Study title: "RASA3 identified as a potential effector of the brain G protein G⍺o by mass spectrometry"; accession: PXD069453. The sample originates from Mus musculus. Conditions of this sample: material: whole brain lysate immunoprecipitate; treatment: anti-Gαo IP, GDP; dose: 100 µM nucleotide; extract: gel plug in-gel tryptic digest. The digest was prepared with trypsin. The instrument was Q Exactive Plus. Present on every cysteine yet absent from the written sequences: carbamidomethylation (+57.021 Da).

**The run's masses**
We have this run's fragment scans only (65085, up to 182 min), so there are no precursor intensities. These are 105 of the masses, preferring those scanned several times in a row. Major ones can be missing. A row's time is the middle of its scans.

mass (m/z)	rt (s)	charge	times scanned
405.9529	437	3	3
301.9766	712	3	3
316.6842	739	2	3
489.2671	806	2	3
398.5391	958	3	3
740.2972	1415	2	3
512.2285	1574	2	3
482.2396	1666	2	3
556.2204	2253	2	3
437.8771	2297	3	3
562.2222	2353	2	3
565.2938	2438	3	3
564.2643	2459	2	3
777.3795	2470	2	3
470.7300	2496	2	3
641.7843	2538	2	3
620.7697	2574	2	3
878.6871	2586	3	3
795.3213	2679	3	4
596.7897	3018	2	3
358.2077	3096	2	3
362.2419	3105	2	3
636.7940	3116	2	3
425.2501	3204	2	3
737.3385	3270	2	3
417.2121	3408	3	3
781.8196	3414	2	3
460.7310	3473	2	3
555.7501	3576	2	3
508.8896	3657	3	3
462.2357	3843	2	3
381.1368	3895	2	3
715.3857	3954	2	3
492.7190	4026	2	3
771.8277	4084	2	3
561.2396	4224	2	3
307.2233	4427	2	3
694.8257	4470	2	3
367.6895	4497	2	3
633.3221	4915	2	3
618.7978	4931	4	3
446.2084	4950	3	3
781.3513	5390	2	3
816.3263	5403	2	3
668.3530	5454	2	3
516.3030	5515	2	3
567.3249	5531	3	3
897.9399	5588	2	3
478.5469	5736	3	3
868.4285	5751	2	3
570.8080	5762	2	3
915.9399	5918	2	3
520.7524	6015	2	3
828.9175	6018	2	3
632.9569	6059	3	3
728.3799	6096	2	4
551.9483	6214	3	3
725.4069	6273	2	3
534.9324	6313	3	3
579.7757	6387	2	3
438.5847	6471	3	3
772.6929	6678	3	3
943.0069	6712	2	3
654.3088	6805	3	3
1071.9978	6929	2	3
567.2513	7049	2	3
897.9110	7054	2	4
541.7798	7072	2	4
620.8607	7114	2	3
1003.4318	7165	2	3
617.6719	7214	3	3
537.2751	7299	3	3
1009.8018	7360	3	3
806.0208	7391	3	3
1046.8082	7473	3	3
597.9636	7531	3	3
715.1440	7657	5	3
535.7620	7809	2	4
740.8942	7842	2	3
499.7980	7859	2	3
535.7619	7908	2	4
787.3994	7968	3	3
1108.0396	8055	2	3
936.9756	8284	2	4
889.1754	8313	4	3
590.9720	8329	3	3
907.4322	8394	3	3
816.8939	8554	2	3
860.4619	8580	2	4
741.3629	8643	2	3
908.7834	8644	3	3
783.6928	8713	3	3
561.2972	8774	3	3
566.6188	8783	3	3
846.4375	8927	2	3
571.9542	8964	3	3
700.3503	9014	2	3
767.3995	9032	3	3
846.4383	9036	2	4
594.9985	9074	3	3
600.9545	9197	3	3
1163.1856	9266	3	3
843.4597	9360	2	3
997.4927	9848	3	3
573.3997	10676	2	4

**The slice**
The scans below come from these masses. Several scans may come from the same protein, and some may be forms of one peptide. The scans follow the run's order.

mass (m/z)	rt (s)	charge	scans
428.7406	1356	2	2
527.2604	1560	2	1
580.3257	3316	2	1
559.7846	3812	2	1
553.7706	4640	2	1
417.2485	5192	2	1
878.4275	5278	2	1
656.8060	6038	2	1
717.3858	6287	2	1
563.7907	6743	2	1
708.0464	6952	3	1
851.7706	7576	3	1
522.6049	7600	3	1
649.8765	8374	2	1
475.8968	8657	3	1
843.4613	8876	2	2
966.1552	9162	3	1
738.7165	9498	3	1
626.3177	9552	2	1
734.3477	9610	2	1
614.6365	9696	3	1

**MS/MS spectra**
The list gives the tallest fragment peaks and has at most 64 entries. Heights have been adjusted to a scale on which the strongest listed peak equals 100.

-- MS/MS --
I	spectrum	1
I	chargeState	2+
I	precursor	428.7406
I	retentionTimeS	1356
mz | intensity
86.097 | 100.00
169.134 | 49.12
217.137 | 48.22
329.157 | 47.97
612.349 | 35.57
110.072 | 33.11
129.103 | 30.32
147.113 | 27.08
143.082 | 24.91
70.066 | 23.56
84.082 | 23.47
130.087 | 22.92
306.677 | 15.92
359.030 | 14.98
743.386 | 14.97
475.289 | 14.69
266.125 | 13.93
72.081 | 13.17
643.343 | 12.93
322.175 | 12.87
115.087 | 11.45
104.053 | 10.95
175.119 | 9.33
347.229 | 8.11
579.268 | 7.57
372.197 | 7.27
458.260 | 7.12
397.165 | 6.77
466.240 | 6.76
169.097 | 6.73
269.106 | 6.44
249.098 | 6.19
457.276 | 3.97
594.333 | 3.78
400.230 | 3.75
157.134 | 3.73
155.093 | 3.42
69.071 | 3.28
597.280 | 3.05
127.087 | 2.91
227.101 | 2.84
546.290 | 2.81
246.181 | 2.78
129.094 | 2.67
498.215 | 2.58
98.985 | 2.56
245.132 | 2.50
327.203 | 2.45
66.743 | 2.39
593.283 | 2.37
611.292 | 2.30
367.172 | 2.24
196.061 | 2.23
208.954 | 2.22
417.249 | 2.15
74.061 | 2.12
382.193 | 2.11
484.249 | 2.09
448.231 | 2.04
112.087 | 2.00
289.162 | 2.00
Annotated peaks:
72.081  imm. V
74.061  imm. T
84.082  imm. K-NH3
86.097  imm. L/I
104.053  imm. M
110.072  imm. H
129.103  y1-H2O
130.087  y1-NH3
147.113  y1
217.137  a2
245.132  b2
246.181  y2
266.125  internal HQ
269.106  internal MH
306.677  y5^2+
347.229  y3
367.172  internal HQT
372.197  y6^2+
382.193  b3
397.165  internal MHQ
457.276  y4-H2O
458.260  y4-NH3
466.240  internal HQTV
475.289  y4
498.215  internal MHQT
593.283  b5-H2O
594.333  y5-H2O
611.292  b5
612.349  y5
743.386  y6
Hits:
* IMHQTVK	0.99
Protein: Hexokinase-1 (Hk1, P17710)

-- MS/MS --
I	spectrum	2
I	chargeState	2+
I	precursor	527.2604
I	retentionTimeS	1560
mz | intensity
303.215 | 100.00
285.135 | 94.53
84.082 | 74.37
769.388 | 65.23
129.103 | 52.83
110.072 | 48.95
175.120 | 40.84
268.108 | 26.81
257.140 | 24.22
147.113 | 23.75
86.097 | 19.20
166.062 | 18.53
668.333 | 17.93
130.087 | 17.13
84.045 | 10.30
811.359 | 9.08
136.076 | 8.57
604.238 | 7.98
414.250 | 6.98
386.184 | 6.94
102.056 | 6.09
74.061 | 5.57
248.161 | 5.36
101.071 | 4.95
Annotated peaks:
74.061  imm. T
84.082  imm. K-NH3
110.072  imm. H
136.076  imm. Y
175.120  y1
257.140  a2
285.135  b2
303.215  y2
386.184  b3
668.333  y5
769.388  y6
Hits:
* FHTSYDKR	0.99
Protein: Phosphatidylinositol 5-phosphate 4-kinase type-2 alpha (Pip4k2a, O70172)

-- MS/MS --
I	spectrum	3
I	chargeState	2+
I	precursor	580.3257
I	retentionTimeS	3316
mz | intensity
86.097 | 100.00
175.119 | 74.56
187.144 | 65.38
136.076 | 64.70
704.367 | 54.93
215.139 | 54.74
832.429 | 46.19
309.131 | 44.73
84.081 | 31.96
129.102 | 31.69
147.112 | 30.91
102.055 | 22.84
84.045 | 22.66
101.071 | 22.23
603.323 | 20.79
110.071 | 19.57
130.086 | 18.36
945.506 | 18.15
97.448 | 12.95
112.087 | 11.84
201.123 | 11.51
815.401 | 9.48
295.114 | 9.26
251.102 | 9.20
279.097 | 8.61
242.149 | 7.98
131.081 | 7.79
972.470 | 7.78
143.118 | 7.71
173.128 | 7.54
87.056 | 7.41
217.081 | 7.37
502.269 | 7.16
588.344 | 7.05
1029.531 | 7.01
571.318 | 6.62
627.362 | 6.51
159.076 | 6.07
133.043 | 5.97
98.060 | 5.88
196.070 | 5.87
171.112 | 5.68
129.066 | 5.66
Annotated peaks:
84.045  imm. Q-NH3
86.097  imm. L/I
101.071  imm. Q
112.087  imm. R-NH3
129.066  internal GA
131.081  internal TG-CO
159.076  internal TG
175.119  y1
187.144  a2
215.139  b2
242.149  internal LQ
502.269  y5
571.318  precursor-H2O^2+
603.323  y6
704.367  y7
815.401  y8-NH3
832.429  y8
945.506  y9
Hits:
* TLLQTTGAQAR	0.99
Protein: DDHD domain containing 1 (Ddhd1, F8WIJ5)

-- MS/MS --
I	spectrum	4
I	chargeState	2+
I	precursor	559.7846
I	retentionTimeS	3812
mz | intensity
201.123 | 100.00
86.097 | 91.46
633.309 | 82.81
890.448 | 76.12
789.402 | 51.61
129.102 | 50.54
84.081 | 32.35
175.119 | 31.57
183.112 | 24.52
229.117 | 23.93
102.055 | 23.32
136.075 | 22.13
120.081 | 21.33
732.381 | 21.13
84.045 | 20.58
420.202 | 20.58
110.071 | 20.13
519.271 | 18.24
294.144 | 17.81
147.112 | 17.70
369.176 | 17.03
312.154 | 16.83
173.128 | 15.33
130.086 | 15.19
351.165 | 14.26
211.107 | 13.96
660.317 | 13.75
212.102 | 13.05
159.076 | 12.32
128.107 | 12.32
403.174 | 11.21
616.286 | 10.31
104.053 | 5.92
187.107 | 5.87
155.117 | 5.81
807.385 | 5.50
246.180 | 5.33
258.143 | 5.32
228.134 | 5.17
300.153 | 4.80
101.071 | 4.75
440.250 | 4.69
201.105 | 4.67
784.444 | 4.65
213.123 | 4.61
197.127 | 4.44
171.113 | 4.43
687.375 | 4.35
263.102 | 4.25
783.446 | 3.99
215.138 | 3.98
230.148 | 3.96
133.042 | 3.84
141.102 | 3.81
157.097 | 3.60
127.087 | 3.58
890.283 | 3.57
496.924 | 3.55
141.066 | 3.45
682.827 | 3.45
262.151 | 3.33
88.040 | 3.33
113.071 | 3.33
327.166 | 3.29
Annotated peaks:
84.045  imm. E-H2O
102.055  a1
104.053  imm. M
129.102  internal GV-CO
141.066  internal TG-H2O
157.097  internal GV
159.076  internal TG
175.119  y1
201.123  a2
211.107  b2-H2O
229.117  b2
258.143  internal VTG
312.154  b3-H2O
369.176  b4-H2O
403.174  y3-NH3
420.202  y3
519.271  y4
616.286  y5-NH3
633.309  y5
732.381  y6
789.402  y7
890.448  y8
Hits:
* EVTGVNVNMR	0.99
Protein: Adenylate cyclase type 5 (Adcy5, P84309) (or a close relative)

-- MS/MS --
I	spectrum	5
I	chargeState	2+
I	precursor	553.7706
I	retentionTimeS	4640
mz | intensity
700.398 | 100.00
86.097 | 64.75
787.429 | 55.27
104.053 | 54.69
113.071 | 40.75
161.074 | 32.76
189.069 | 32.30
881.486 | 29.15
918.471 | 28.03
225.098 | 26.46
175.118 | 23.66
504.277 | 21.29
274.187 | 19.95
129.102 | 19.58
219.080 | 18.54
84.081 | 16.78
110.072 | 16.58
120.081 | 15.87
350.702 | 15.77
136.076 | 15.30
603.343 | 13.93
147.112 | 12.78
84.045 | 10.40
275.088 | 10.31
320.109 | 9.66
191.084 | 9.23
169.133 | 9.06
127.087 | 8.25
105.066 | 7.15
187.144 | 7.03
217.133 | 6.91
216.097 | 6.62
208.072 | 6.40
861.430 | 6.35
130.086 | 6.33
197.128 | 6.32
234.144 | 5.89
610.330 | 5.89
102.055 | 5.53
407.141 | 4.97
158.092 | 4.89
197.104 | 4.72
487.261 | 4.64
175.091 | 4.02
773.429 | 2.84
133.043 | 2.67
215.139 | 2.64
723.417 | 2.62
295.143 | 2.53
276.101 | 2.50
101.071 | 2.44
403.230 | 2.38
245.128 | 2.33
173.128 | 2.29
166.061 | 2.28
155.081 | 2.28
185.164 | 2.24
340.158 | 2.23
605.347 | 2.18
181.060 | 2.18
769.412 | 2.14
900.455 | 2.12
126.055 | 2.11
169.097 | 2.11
Annotated peaks:
84.045  imm. E-H2O
102.055  imm. E
104.053  imm. M
158.092  y1-NH3
161.074  a2
169.133  internal PV-CO
175.118  y1
189.069  b2
191.084  internal MS-CO
197.128  internal PV
219.080  internal MS
274.187  y2
320.109  b3
350.702  y6^2+
403.230  y3
407.141  b4
504.277  y4
603.343  y5
700.398  y6
769.412  y7-H2O
787.429  y7
900.455  y8-H2O
918.471  y8
Hits:
* GMMSPVTEVR	0.99
Protein: Proteasome adapter and scaffold protein ECM29 (Ecpas, Q6PDI5)

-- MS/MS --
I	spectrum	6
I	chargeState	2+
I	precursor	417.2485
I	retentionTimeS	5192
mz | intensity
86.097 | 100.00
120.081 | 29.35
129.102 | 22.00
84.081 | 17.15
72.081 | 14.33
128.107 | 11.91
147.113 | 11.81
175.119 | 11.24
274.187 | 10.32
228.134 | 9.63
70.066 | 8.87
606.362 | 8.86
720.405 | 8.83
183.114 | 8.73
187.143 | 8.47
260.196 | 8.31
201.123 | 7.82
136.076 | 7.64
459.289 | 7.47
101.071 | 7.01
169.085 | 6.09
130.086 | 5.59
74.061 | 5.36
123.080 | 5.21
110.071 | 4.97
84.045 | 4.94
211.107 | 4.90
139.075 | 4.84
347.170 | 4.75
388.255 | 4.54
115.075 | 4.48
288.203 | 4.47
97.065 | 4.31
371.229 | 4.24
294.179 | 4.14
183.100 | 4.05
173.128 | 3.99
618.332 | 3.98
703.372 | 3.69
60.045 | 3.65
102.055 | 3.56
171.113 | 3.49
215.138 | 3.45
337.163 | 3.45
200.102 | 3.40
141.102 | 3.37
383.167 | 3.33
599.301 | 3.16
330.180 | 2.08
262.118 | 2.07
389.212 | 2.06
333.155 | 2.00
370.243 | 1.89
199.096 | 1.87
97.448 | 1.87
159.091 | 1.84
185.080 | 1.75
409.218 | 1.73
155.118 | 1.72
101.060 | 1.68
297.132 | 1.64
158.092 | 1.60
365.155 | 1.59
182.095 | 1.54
Annotated peaks:
84.045  imm. Q-NH3
84.081  imm. K-NH3
86.097  imm. L/I
101.071  imm. Q
120.081  imm. F
129.102  y1-H2O
130.086  y1-NH3
147.113  y1
200.102  internal AQ
211.107  b2-NH3
228.134  b2
260.196  y2
262.118  internal NF
333.155  internal NFA
347.170  internal FAQ
370.243  y3-H2O
371.229  y3-NH3
388.255  y3
459.289  y4
606.362  y5
703.372  y6-NH3
720.405  y6
Hits:
* LNFAQLK	0.99
Protein: Medium-chain acyl-CoA ligase ACSF2, mitochondrial (Acsf2, Q8VCW8)

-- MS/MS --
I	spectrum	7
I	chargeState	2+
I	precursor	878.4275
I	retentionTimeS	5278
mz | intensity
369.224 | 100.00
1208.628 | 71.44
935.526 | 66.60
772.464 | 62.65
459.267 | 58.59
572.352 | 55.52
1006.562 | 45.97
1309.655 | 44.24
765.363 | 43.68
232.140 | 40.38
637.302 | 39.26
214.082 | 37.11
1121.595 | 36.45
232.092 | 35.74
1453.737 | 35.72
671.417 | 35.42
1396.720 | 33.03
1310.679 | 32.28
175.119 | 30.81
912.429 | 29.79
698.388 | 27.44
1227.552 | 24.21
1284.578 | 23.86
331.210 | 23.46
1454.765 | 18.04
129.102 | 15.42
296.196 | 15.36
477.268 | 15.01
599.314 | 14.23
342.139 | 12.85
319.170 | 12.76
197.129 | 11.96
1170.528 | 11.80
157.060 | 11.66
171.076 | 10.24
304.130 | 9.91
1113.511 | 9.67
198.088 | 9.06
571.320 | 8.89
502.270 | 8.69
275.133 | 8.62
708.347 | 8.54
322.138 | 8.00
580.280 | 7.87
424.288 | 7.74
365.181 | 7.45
Annotated peaks:
157.060  b2-H2O
175.119  y1
214.082  b3-H2O
232.092  b3
232.140  y2
331.210  y3
342.139  b5-H2O
459.267  y4
477.268  internal YTVI
572.352  y5
671.417  y6
772.464  y7
935.526  y8
1006.562  y9
1121.595  y10
1208.628  y11
1309.655  y12
1396.720  y13
1453.737  y14
Hits:
* SSGAGSTSDAYTVIQVGR	0.99
Protein: Rab11 family-interacting protein 5 (Rab11fip5, Q8R361)

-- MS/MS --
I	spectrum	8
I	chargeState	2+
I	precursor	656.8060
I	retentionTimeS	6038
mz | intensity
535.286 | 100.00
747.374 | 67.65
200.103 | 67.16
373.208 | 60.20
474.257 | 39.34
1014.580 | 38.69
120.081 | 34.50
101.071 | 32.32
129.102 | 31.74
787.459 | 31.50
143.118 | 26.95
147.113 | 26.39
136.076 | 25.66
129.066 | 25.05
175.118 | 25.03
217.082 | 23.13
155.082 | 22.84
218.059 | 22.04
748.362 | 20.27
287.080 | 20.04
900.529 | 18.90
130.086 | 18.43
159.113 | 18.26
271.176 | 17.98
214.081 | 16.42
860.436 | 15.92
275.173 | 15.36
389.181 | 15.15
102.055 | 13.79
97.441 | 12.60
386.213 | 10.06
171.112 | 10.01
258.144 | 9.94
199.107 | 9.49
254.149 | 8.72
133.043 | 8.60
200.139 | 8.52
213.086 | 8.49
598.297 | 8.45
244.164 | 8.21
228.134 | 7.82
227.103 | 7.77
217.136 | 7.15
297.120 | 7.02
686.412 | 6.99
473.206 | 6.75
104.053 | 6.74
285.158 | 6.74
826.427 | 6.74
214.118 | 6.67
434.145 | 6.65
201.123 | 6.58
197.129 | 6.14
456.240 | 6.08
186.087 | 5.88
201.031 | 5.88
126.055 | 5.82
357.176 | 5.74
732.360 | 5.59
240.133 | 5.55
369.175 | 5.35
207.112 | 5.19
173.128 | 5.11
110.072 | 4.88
Annotated peaks: -
Hits: no reliable match

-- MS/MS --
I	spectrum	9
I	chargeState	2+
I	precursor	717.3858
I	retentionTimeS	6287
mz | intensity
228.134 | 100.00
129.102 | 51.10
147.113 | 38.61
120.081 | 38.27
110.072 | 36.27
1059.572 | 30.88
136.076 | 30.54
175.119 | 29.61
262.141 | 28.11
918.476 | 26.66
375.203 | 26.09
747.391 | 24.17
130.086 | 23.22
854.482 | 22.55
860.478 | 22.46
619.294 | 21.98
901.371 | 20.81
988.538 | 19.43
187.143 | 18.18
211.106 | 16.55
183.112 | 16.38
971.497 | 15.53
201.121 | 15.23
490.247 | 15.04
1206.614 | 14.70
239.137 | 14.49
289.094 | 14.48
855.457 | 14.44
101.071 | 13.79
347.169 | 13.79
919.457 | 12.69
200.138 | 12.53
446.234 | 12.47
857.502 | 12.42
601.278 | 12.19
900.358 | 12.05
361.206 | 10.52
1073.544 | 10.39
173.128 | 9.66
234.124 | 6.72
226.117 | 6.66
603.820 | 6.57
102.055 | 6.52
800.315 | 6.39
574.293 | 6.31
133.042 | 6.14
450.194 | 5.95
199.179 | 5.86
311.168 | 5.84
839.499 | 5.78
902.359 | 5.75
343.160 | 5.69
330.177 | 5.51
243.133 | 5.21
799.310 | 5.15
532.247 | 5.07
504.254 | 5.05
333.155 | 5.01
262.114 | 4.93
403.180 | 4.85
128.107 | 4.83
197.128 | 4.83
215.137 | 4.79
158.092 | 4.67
Compared with scan 6, the neutral mass is about 600.27 Da heavier. Recurring here: that scan's b2 and y1. Shifted by that mass: scan 6's y2 to 860.478 (y7 here), y3 to 988.538 (y8 here), y4 to 1059.572 (y9 here), y5 to 1206.614 (y10 here).
Annotated peaks:
101.071  imm. Q
102.055  imm. E
120.081  imm. F
129.102  y1-H2O
130.086  y1-NH3
147.113  y1
200.138  a2
211.106  b2-NH3
228.134  b2
262.141  y2
333.155  internal NFA
347.169  internal FAQ
361.206  y3
375.203  b3
446.234  b4
490.247  y4
574.293  b5
601.278  y5-H2O
603.820  y10^2+
619.294  y5
747.391  y6
860.478  y7
971.497  y8-NH3
988.538  y8
1059.572  y9
1073.544  b9
1206.614  y10
Hits:
* LNFAQLKEEVDK	0.99
Protein: Medium-chain acyl-CoA ligase ACSF2, mitochondrial (Acsf2, Q8VCW8)

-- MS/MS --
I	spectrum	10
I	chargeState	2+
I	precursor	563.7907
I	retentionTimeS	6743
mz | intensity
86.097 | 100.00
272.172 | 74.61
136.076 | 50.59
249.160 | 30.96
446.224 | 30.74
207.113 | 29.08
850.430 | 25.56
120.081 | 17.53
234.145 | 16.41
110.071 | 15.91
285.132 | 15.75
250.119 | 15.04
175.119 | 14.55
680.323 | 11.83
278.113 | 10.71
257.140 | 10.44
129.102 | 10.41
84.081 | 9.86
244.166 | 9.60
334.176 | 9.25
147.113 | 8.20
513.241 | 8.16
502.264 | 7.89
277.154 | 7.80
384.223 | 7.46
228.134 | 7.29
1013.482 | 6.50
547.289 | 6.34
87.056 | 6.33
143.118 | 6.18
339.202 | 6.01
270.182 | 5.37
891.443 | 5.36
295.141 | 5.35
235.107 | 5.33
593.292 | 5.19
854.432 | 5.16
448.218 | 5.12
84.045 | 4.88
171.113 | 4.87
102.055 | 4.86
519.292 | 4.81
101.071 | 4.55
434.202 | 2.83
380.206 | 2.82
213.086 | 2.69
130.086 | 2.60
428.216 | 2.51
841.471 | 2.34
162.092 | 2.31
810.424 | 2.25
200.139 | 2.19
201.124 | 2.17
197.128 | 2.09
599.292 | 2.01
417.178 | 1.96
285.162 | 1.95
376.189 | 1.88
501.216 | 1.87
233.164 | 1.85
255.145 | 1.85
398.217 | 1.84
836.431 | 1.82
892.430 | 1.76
Annotated peaks:
84.081  imm. K-NH3
86.097  imm. L/I
120.081  imm. F
129.102  y1-H2O
130.086  y1-NH3
136.076  imm. Y
143.118  internal GI-CO
147.113  y1
171.113  internal GI
201.124  internal IS
207.113  internal SF-CO
213.086  internal PD
234.145  y2
235.107  internal SF
249.160  a2
277.154  b2
334.176  b3
428.216  y4-H2O
446.224  y4
593.292  y5
680.323  y6
850.430  y8
Hits:
* IYGISFPDSK	0.99
Protein: Threonine--tRNA ligase 2, cytoplasmic (Tars3, Q8BLY2)

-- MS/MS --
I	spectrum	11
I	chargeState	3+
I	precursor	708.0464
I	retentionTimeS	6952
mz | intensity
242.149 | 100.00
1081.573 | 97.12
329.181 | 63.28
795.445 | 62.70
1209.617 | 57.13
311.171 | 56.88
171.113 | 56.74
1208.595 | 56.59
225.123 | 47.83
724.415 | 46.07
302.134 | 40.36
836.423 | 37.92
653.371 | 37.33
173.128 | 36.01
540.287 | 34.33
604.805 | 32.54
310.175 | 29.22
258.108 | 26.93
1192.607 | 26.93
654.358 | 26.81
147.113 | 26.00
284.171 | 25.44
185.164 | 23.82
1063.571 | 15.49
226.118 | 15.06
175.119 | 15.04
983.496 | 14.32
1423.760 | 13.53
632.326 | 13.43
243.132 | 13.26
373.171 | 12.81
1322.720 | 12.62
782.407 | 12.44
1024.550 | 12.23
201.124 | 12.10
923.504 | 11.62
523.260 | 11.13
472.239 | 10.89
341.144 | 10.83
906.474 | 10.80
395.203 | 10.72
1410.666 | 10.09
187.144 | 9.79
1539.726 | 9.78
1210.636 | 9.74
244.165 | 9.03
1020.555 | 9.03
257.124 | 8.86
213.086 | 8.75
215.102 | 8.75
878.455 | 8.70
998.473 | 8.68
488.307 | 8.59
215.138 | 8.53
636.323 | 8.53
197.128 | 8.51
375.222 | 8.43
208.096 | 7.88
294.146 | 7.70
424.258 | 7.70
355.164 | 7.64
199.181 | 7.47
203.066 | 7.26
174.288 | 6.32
Annotated peaks:
147.113  y1
173.128  internal SI-CO
187.144  internal TL-CO
197.128  internal TL-H2O
201.124  internal SI
215.138  internal TL
225.123  b2-NH3
242.149  b2
257.124  internal QQ
258.108  internal QE
284.171  y2
311.171  b3-H2O
329.181  b3
395.203  y3-NH3
424.258  b4-H2O
523.260  y4-NH3
540.287  y4
653.371  y5
724.415  y6
782.407  b7-H2O
795.445  y7
906.474  y8-NH3
923.504  y8
1024.550  y9
1063.571  y10-H2O
1081.573  y10
1192.607  y11-NH3
1322.720  y12
1423.760  y13
Hits:
* LQSIQETLQGTQAALQQHK	0.99
Protein: Myosin phosphatase Rho-interacting protein (Mprip, Q5SWZ5)
Likely interfering peptide: AVSDVLESDPQFGFEEAKR [z=3] - b2 171.113, y1 175.119, b4 373.171, b5 472.239, y7 836.423, y8 983.496, y10 1208.595, y12 1410.666

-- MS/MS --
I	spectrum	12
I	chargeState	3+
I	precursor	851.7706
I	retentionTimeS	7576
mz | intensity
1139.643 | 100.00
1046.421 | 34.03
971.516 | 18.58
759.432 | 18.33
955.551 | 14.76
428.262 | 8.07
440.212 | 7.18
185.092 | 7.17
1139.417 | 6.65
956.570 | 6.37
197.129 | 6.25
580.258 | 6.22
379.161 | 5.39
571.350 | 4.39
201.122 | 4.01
Annotated peaks:
185.092  internal PS
197.129  internal PV
201.122  internal VT
571.350  y5
759.432  y7
955.551  y9
1046.421  b10
1139.643  y11
Hits:
* EPTSVSDSENIAAIPSPVTSPVLSR	0.60
Protein: DDHD domain containing 1 (Ddhd1, F8WIJ5), if the peptide is right

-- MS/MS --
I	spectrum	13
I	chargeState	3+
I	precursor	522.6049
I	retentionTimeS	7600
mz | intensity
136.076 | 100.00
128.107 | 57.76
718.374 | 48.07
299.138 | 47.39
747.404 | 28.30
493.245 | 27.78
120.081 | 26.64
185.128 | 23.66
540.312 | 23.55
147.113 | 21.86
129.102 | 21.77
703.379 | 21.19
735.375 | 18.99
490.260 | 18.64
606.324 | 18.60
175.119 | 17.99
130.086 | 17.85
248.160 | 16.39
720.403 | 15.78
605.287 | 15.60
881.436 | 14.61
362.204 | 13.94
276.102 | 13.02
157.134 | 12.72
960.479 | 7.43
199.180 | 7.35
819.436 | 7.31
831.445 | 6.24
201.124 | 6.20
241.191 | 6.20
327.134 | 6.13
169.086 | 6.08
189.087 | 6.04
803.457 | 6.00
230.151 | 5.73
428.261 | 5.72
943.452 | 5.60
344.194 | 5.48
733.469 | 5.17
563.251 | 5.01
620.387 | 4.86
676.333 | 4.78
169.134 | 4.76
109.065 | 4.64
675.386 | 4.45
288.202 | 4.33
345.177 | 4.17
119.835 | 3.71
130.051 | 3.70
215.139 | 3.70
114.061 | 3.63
Annotated peaks:
129.102  y1-H2O
130.086  y1-NH3
136.076  imm. Y
147.113  y1
230.151  y2-H2O
248.160  y2
344.194  y3-H2O
345.177  y3-NH3
362.204  y3
493.245  y4
540.312  b4
606.324  y5
675.386  a5
703.379  b5
735.375  y6
831.445  b6
943.452  b7-NH3
960.479  b7
Hits:
* [Formyl]-LLREYQELMNTK	0.80
Protein: Keratin, type II cytoskeletal 5 (KRT5, P13647, Homo sapiens) (or a close relative), a common contaminant, if the peptide is right

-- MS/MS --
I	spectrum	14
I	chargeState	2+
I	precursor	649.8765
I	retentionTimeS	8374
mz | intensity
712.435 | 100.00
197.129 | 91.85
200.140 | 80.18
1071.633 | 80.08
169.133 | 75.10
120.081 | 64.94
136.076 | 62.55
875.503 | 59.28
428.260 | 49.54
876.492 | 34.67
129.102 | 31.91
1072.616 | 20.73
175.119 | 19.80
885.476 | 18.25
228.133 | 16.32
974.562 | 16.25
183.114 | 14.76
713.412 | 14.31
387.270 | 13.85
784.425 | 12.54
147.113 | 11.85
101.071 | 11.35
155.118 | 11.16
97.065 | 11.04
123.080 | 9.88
Annotated peaks:
136.076  imm. Y
169.133  internal PV-CO
175.119  y1
197.129  internal PV
200.140  a2
228.133  b2
387.270  y3
712.435  y6
875.503  y7
974.562  y8
1071.633  y9
Hits:
* NLPVYPLDIVR	0.99
Protein: Tyrosine-protein phosphatase non-receptor type 3 (Ptpn3, A2ALK8)

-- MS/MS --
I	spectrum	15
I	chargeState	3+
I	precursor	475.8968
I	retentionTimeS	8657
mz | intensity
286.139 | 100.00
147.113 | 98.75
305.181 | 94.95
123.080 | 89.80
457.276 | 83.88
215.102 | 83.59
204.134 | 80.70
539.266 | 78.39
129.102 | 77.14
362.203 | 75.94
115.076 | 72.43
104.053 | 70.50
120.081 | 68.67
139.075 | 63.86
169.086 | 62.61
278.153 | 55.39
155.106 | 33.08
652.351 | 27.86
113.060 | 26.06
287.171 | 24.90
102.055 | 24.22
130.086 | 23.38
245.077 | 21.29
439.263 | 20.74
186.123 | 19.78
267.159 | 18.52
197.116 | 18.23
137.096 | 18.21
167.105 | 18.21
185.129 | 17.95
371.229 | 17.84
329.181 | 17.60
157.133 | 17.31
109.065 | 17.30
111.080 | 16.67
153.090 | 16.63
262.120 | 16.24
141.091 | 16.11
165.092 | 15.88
Annotated peaks:
102.055  imm. E
104.053  imm. M
120.081  imm. F
129.102  y1-H2O
130.086  y1-NH3
147.113  y1
215.102  b2
278.153  y2
286.139  b3
539.266  y4
652.351  y5
Hits:
* VDALMDEINFMK	0.99
Protein: Keratin, type II cytoskeletal 5 (KRT5, P13647, Homo sapiens) (or a close relative), a common contaminant

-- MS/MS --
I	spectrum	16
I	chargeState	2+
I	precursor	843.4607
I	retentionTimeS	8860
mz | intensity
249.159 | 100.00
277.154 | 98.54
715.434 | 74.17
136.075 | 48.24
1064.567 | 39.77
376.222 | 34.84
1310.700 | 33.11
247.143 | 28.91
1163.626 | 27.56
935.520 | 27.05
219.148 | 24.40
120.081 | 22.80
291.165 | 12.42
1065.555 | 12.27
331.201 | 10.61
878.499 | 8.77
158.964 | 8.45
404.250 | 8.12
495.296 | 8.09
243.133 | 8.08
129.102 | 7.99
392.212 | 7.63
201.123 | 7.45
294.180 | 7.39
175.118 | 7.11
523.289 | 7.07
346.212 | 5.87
Annotated peaks:
120.081  imm. F
129.102  y1-H2O
136.075  imm. Y
201.123  internal IS
219.148  internal VF-CO
247.143  internal VF
249.159  a2
277.154  b2
291.165  y3
346.212  internal VFV
376.222  b3
404.250  y4
495.296  a4
523.289  b4
715.434  y7
878.499  y8
935.520  y9
1064.567  y10
1163.626  y11
1310.700  y12
Hits:
* YIVFVEGYPLTISGK	0.99
Protein: Medium-chain acyl-CoA ligase ACSF2, mitochondrial (Acsf2, Q8VCW8)

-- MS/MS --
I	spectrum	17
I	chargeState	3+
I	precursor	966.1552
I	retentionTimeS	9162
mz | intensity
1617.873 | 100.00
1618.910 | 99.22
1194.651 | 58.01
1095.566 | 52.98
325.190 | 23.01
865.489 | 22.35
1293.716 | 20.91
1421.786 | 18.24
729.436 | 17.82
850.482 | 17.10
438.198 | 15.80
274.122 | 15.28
Annotated peaks:
274.122  internal LC
325.190  internal PVQ
865.489  y7
1095.566  y9
1194.651  y10
1293.716  y11
1421.786  y12
1617.873  y14
Hits:
* ESLCGASTSCLLPVQVVTEHPLELTR	0.60
Protein: Protocadherin gamma-C5 (Pcdhgc5, Q91XW9), if the peptide is right

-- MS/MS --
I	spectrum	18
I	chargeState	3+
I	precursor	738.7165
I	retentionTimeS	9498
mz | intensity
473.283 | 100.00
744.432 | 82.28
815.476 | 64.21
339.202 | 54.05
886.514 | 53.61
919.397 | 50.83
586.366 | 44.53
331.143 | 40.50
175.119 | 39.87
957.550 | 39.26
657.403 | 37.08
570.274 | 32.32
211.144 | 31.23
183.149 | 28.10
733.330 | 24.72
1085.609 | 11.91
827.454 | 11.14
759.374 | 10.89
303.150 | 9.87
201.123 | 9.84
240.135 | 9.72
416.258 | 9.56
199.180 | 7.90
Annotated peaks:
175.119  y1
183.149  internal PL-CO
211.144  internal PL
240.135  internal PAA
303.150  a3
331.143  b3
339.202  internal PLQ
416.258  y4
473.283  y5
570.274  b6
586.366  y6
657.403  y7
733.330  b7
744.432  y8
815.476  y9
886.514  y10
919.397  b9
957.550  y11
1085.609  y12
Hits:
* LGCPAAYGEPLQAAASALGAAVR	0.99
Protein: 40-kDa huntingtin-associated protein (F8a1, Q00558)

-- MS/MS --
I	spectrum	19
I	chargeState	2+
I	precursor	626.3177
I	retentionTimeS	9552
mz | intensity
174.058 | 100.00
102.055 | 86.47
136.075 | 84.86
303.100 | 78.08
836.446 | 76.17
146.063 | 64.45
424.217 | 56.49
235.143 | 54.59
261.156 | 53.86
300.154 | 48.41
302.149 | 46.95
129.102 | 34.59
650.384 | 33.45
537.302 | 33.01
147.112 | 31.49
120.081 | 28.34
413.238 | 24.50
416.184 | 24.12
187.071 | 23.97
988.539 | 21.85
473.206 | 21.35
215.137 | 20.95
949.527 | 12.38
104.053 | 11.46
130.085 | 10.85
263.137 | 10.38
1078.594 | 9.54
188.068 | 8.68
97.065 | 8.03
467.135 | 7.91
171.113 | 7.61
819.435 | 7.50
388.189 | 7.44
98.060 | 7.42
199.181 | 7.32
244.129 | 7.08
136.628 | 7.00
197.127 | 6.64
Annotated peaks:
102.055  imm. E
104.053  imm. M
129.102  y1-H2O
130.085  y1-NH3
136.075  imm. Y
146.063  a1
147.112  y1
171.113  internal LG
174.058  b1
187.071  internal GE
244.129  y2-NH3
261.156  y2
300.154  internal ELG
303.100  b2
388.189  a3
413.238  internal LGEL
416.184  b3
424.217  y3
473.206  b4
537.302  y4
650.384  y5
836.446  y7
949.527  y8
Hits:
* [Acetyl]-MELGELLYNK	0.99
Protein: Dynactin subunit 5 (Dctn5, Q9QZB9)

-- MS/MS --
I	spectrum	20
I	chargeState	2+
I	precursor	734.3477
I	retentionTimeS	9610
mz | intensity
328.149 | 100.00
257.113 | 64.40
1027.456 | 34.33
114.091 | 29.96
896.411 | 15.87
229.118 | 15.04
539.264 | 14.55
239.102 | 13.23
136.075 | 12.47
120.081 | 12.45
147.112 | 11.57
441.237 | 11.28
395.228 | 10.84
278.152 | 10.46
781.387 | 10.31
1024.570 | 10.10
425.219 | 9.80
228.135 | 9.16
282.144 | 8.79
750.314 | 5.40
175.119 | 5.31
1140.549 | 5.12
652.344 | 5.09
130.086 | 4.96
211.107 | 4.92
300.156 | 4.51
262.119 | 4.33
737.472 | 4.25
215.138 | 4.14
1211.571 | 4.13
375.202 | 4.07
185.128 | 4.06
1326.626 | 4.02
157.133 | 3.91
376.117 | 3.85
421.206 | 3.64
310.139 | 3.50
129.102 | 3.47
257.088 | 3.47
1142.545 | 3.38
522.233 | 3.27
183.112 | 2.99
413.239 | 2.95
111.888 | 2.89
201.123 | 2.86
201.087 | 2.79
Compared with scan 15, this peptide measures about 42.01 Da heavier. The peaks in common include scan 15's y1, y2, y4 and y5. Moved by the same mass: scan 15's b2 to 257.113, b3 to 328.149.
Annotated peaks:
114.091  a1
120.081  imm. F
129.102  y1-H2O
130.086  y1-NH3
147.112  y1
157.133  internal AL-CO
185.128  internal AL
228.135  internal IN
229.118  a2
239.102  b2-H2O
257.113  b2
262.119  internal NF
278.152  y2
300.156  a3
310.139  b3-H2O
328.149  b3
375.202  internal INF
376.117  internal MDE
413.239  a4
425.219  y3
441.237  b4
522.233  y4-NH3
539.264  y4
652.344  y5
781.387  y6
896.411  y7
1027.456  y8
1140.549  y9
1211.571  y10
1326.626  y11
Hits:
* [Acetyl]-VDALMDEINFMK	0.85
Protein: Keratin, type II cytoskeletal 5 (KRT5, P13647, Homo sapiens) (or a close relative), a common contaminant

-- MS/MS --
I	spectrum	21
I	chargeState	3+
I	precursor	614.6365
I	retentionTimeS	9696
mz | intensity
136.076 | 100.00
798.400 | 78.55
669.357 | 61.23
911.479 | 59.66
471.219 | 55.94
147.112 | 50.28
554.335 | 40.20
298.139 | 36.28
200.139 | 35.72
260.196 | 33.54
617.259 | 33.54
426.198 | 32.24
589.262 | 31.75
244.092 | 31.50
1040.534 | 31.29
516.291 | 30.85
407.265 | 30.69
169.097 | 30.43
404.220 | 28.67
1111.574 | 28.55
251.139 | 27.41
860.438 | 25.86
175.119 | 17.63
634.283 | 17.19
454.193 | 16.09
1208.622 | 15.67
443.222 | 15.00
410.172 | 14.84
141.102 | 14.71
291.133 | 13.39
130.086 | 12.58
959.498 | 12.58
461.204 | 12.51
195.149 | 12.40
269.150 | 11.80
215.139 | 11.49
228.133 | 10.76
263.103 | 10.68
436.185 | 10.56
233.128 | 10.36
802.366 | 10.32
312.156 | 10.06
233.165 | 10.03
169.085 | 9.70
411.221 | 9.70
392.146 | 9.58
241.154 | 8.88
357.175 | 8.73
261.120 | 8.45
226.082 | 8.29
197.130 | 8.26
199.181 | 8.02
Annotated peaks:
130.086  y1-NH3
136.076  imm. Y
141.102  internal PA-CO
147.112  y1
169.097  internal PA
200.139  internal NI-CO
226.082  b3-H2O
228.133  internal NI
244.092  b3
260.196  y2
263.103  internal DF
298.139  internal PAE
357.175  internal ENI
392.146  internal EDF
407.265  y3
410.172  internal DFF
411.221  internal PAEL
443.222  a5
454.193  b5-NH3
461.204  internal YPAE
471.219  b5
554.335  y4
617.259  b6-NH3
634.283  b6
669.357  y5
798.400  y6
802.366  b8
911.479  y7
1040.534  y8
1111.574  y9
1208.622  y10
Hits:
* GGENIYPAELEDFFLK	0.99
Protein: Medium-chain acyl-CoA ligase ACSF2, mitochondrial (Acsf2, Q8VCW8)

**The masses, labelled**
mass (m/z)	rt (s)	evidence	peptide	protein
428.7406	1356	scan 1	IMHQTVK	Hk1
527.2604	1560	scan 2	FHTSYDKR	Pip4k2a
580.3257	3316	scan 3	TLLQTTGAQAR	Ddhd1
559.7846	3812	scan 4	EVTGVNVNMR	Adcy5 (or a close relative)
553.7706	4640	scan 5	GMMSPVTEVR	Ecpas
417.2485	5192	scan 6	LNFAQLK	Acsf2
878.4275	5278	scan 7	SSGAGSTSDAYTVIQVGR	Rab11fip5
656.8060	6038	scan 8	unknown	-
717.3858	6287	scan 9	LNFAQLKEEVDK	Acsf2
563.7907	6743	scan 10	IYGISFPDSK	Tars3
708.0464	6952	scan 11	LQSIQETLQGTQAALQQHK	Mprip
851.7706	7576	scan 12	EPTSVSDSENIAAIPSPVTSPVLSR (uncertain)	Ddhd1, if the peptide is right
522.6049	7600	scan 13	[Formyl]-LLREYQELMNTK (uncertain)	KRT5 of Homo sapiens (or a close relative), a contaminant, if the peptide is right
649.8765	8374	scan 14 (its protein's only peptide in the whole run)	NLPVYPLDIVR	Ptpn3 (rests on one peptide)
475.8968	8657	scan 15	VDALMDEINFMK	KRT5 of Homo sapiens (or a close relative), a contaminant
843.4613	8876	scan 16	YIVFVEGYPLTISGK	Acsf2
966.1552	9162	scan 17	ESLCGASTSCLLPVQVVTEHPLELTR (uncertain)	Pcdhgc5, if the peptide is right
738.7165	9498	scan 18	LGCPAAYGEPLQAAASALGAAVR	F8a1
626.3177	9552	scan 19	[Acetyl]-MELGELLYNK	Dctn5
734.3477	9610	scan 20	[Acetyl]-VDALMDEINFMK	KRT5 of Homo sapiens (or a close relative), a contaminant
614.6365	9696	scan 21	GGENIYPAELEDFFLK	Acsf2

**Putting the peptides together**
- Scans 6, 9, 16 and 21: 4 peptides of Medium-chain acyl-CoA ligase ACSF2, mitochondrial (Acsf2, Q8VCW8). These scans cover residues 100-111, 516-531 and 585-599 of its 615 residues.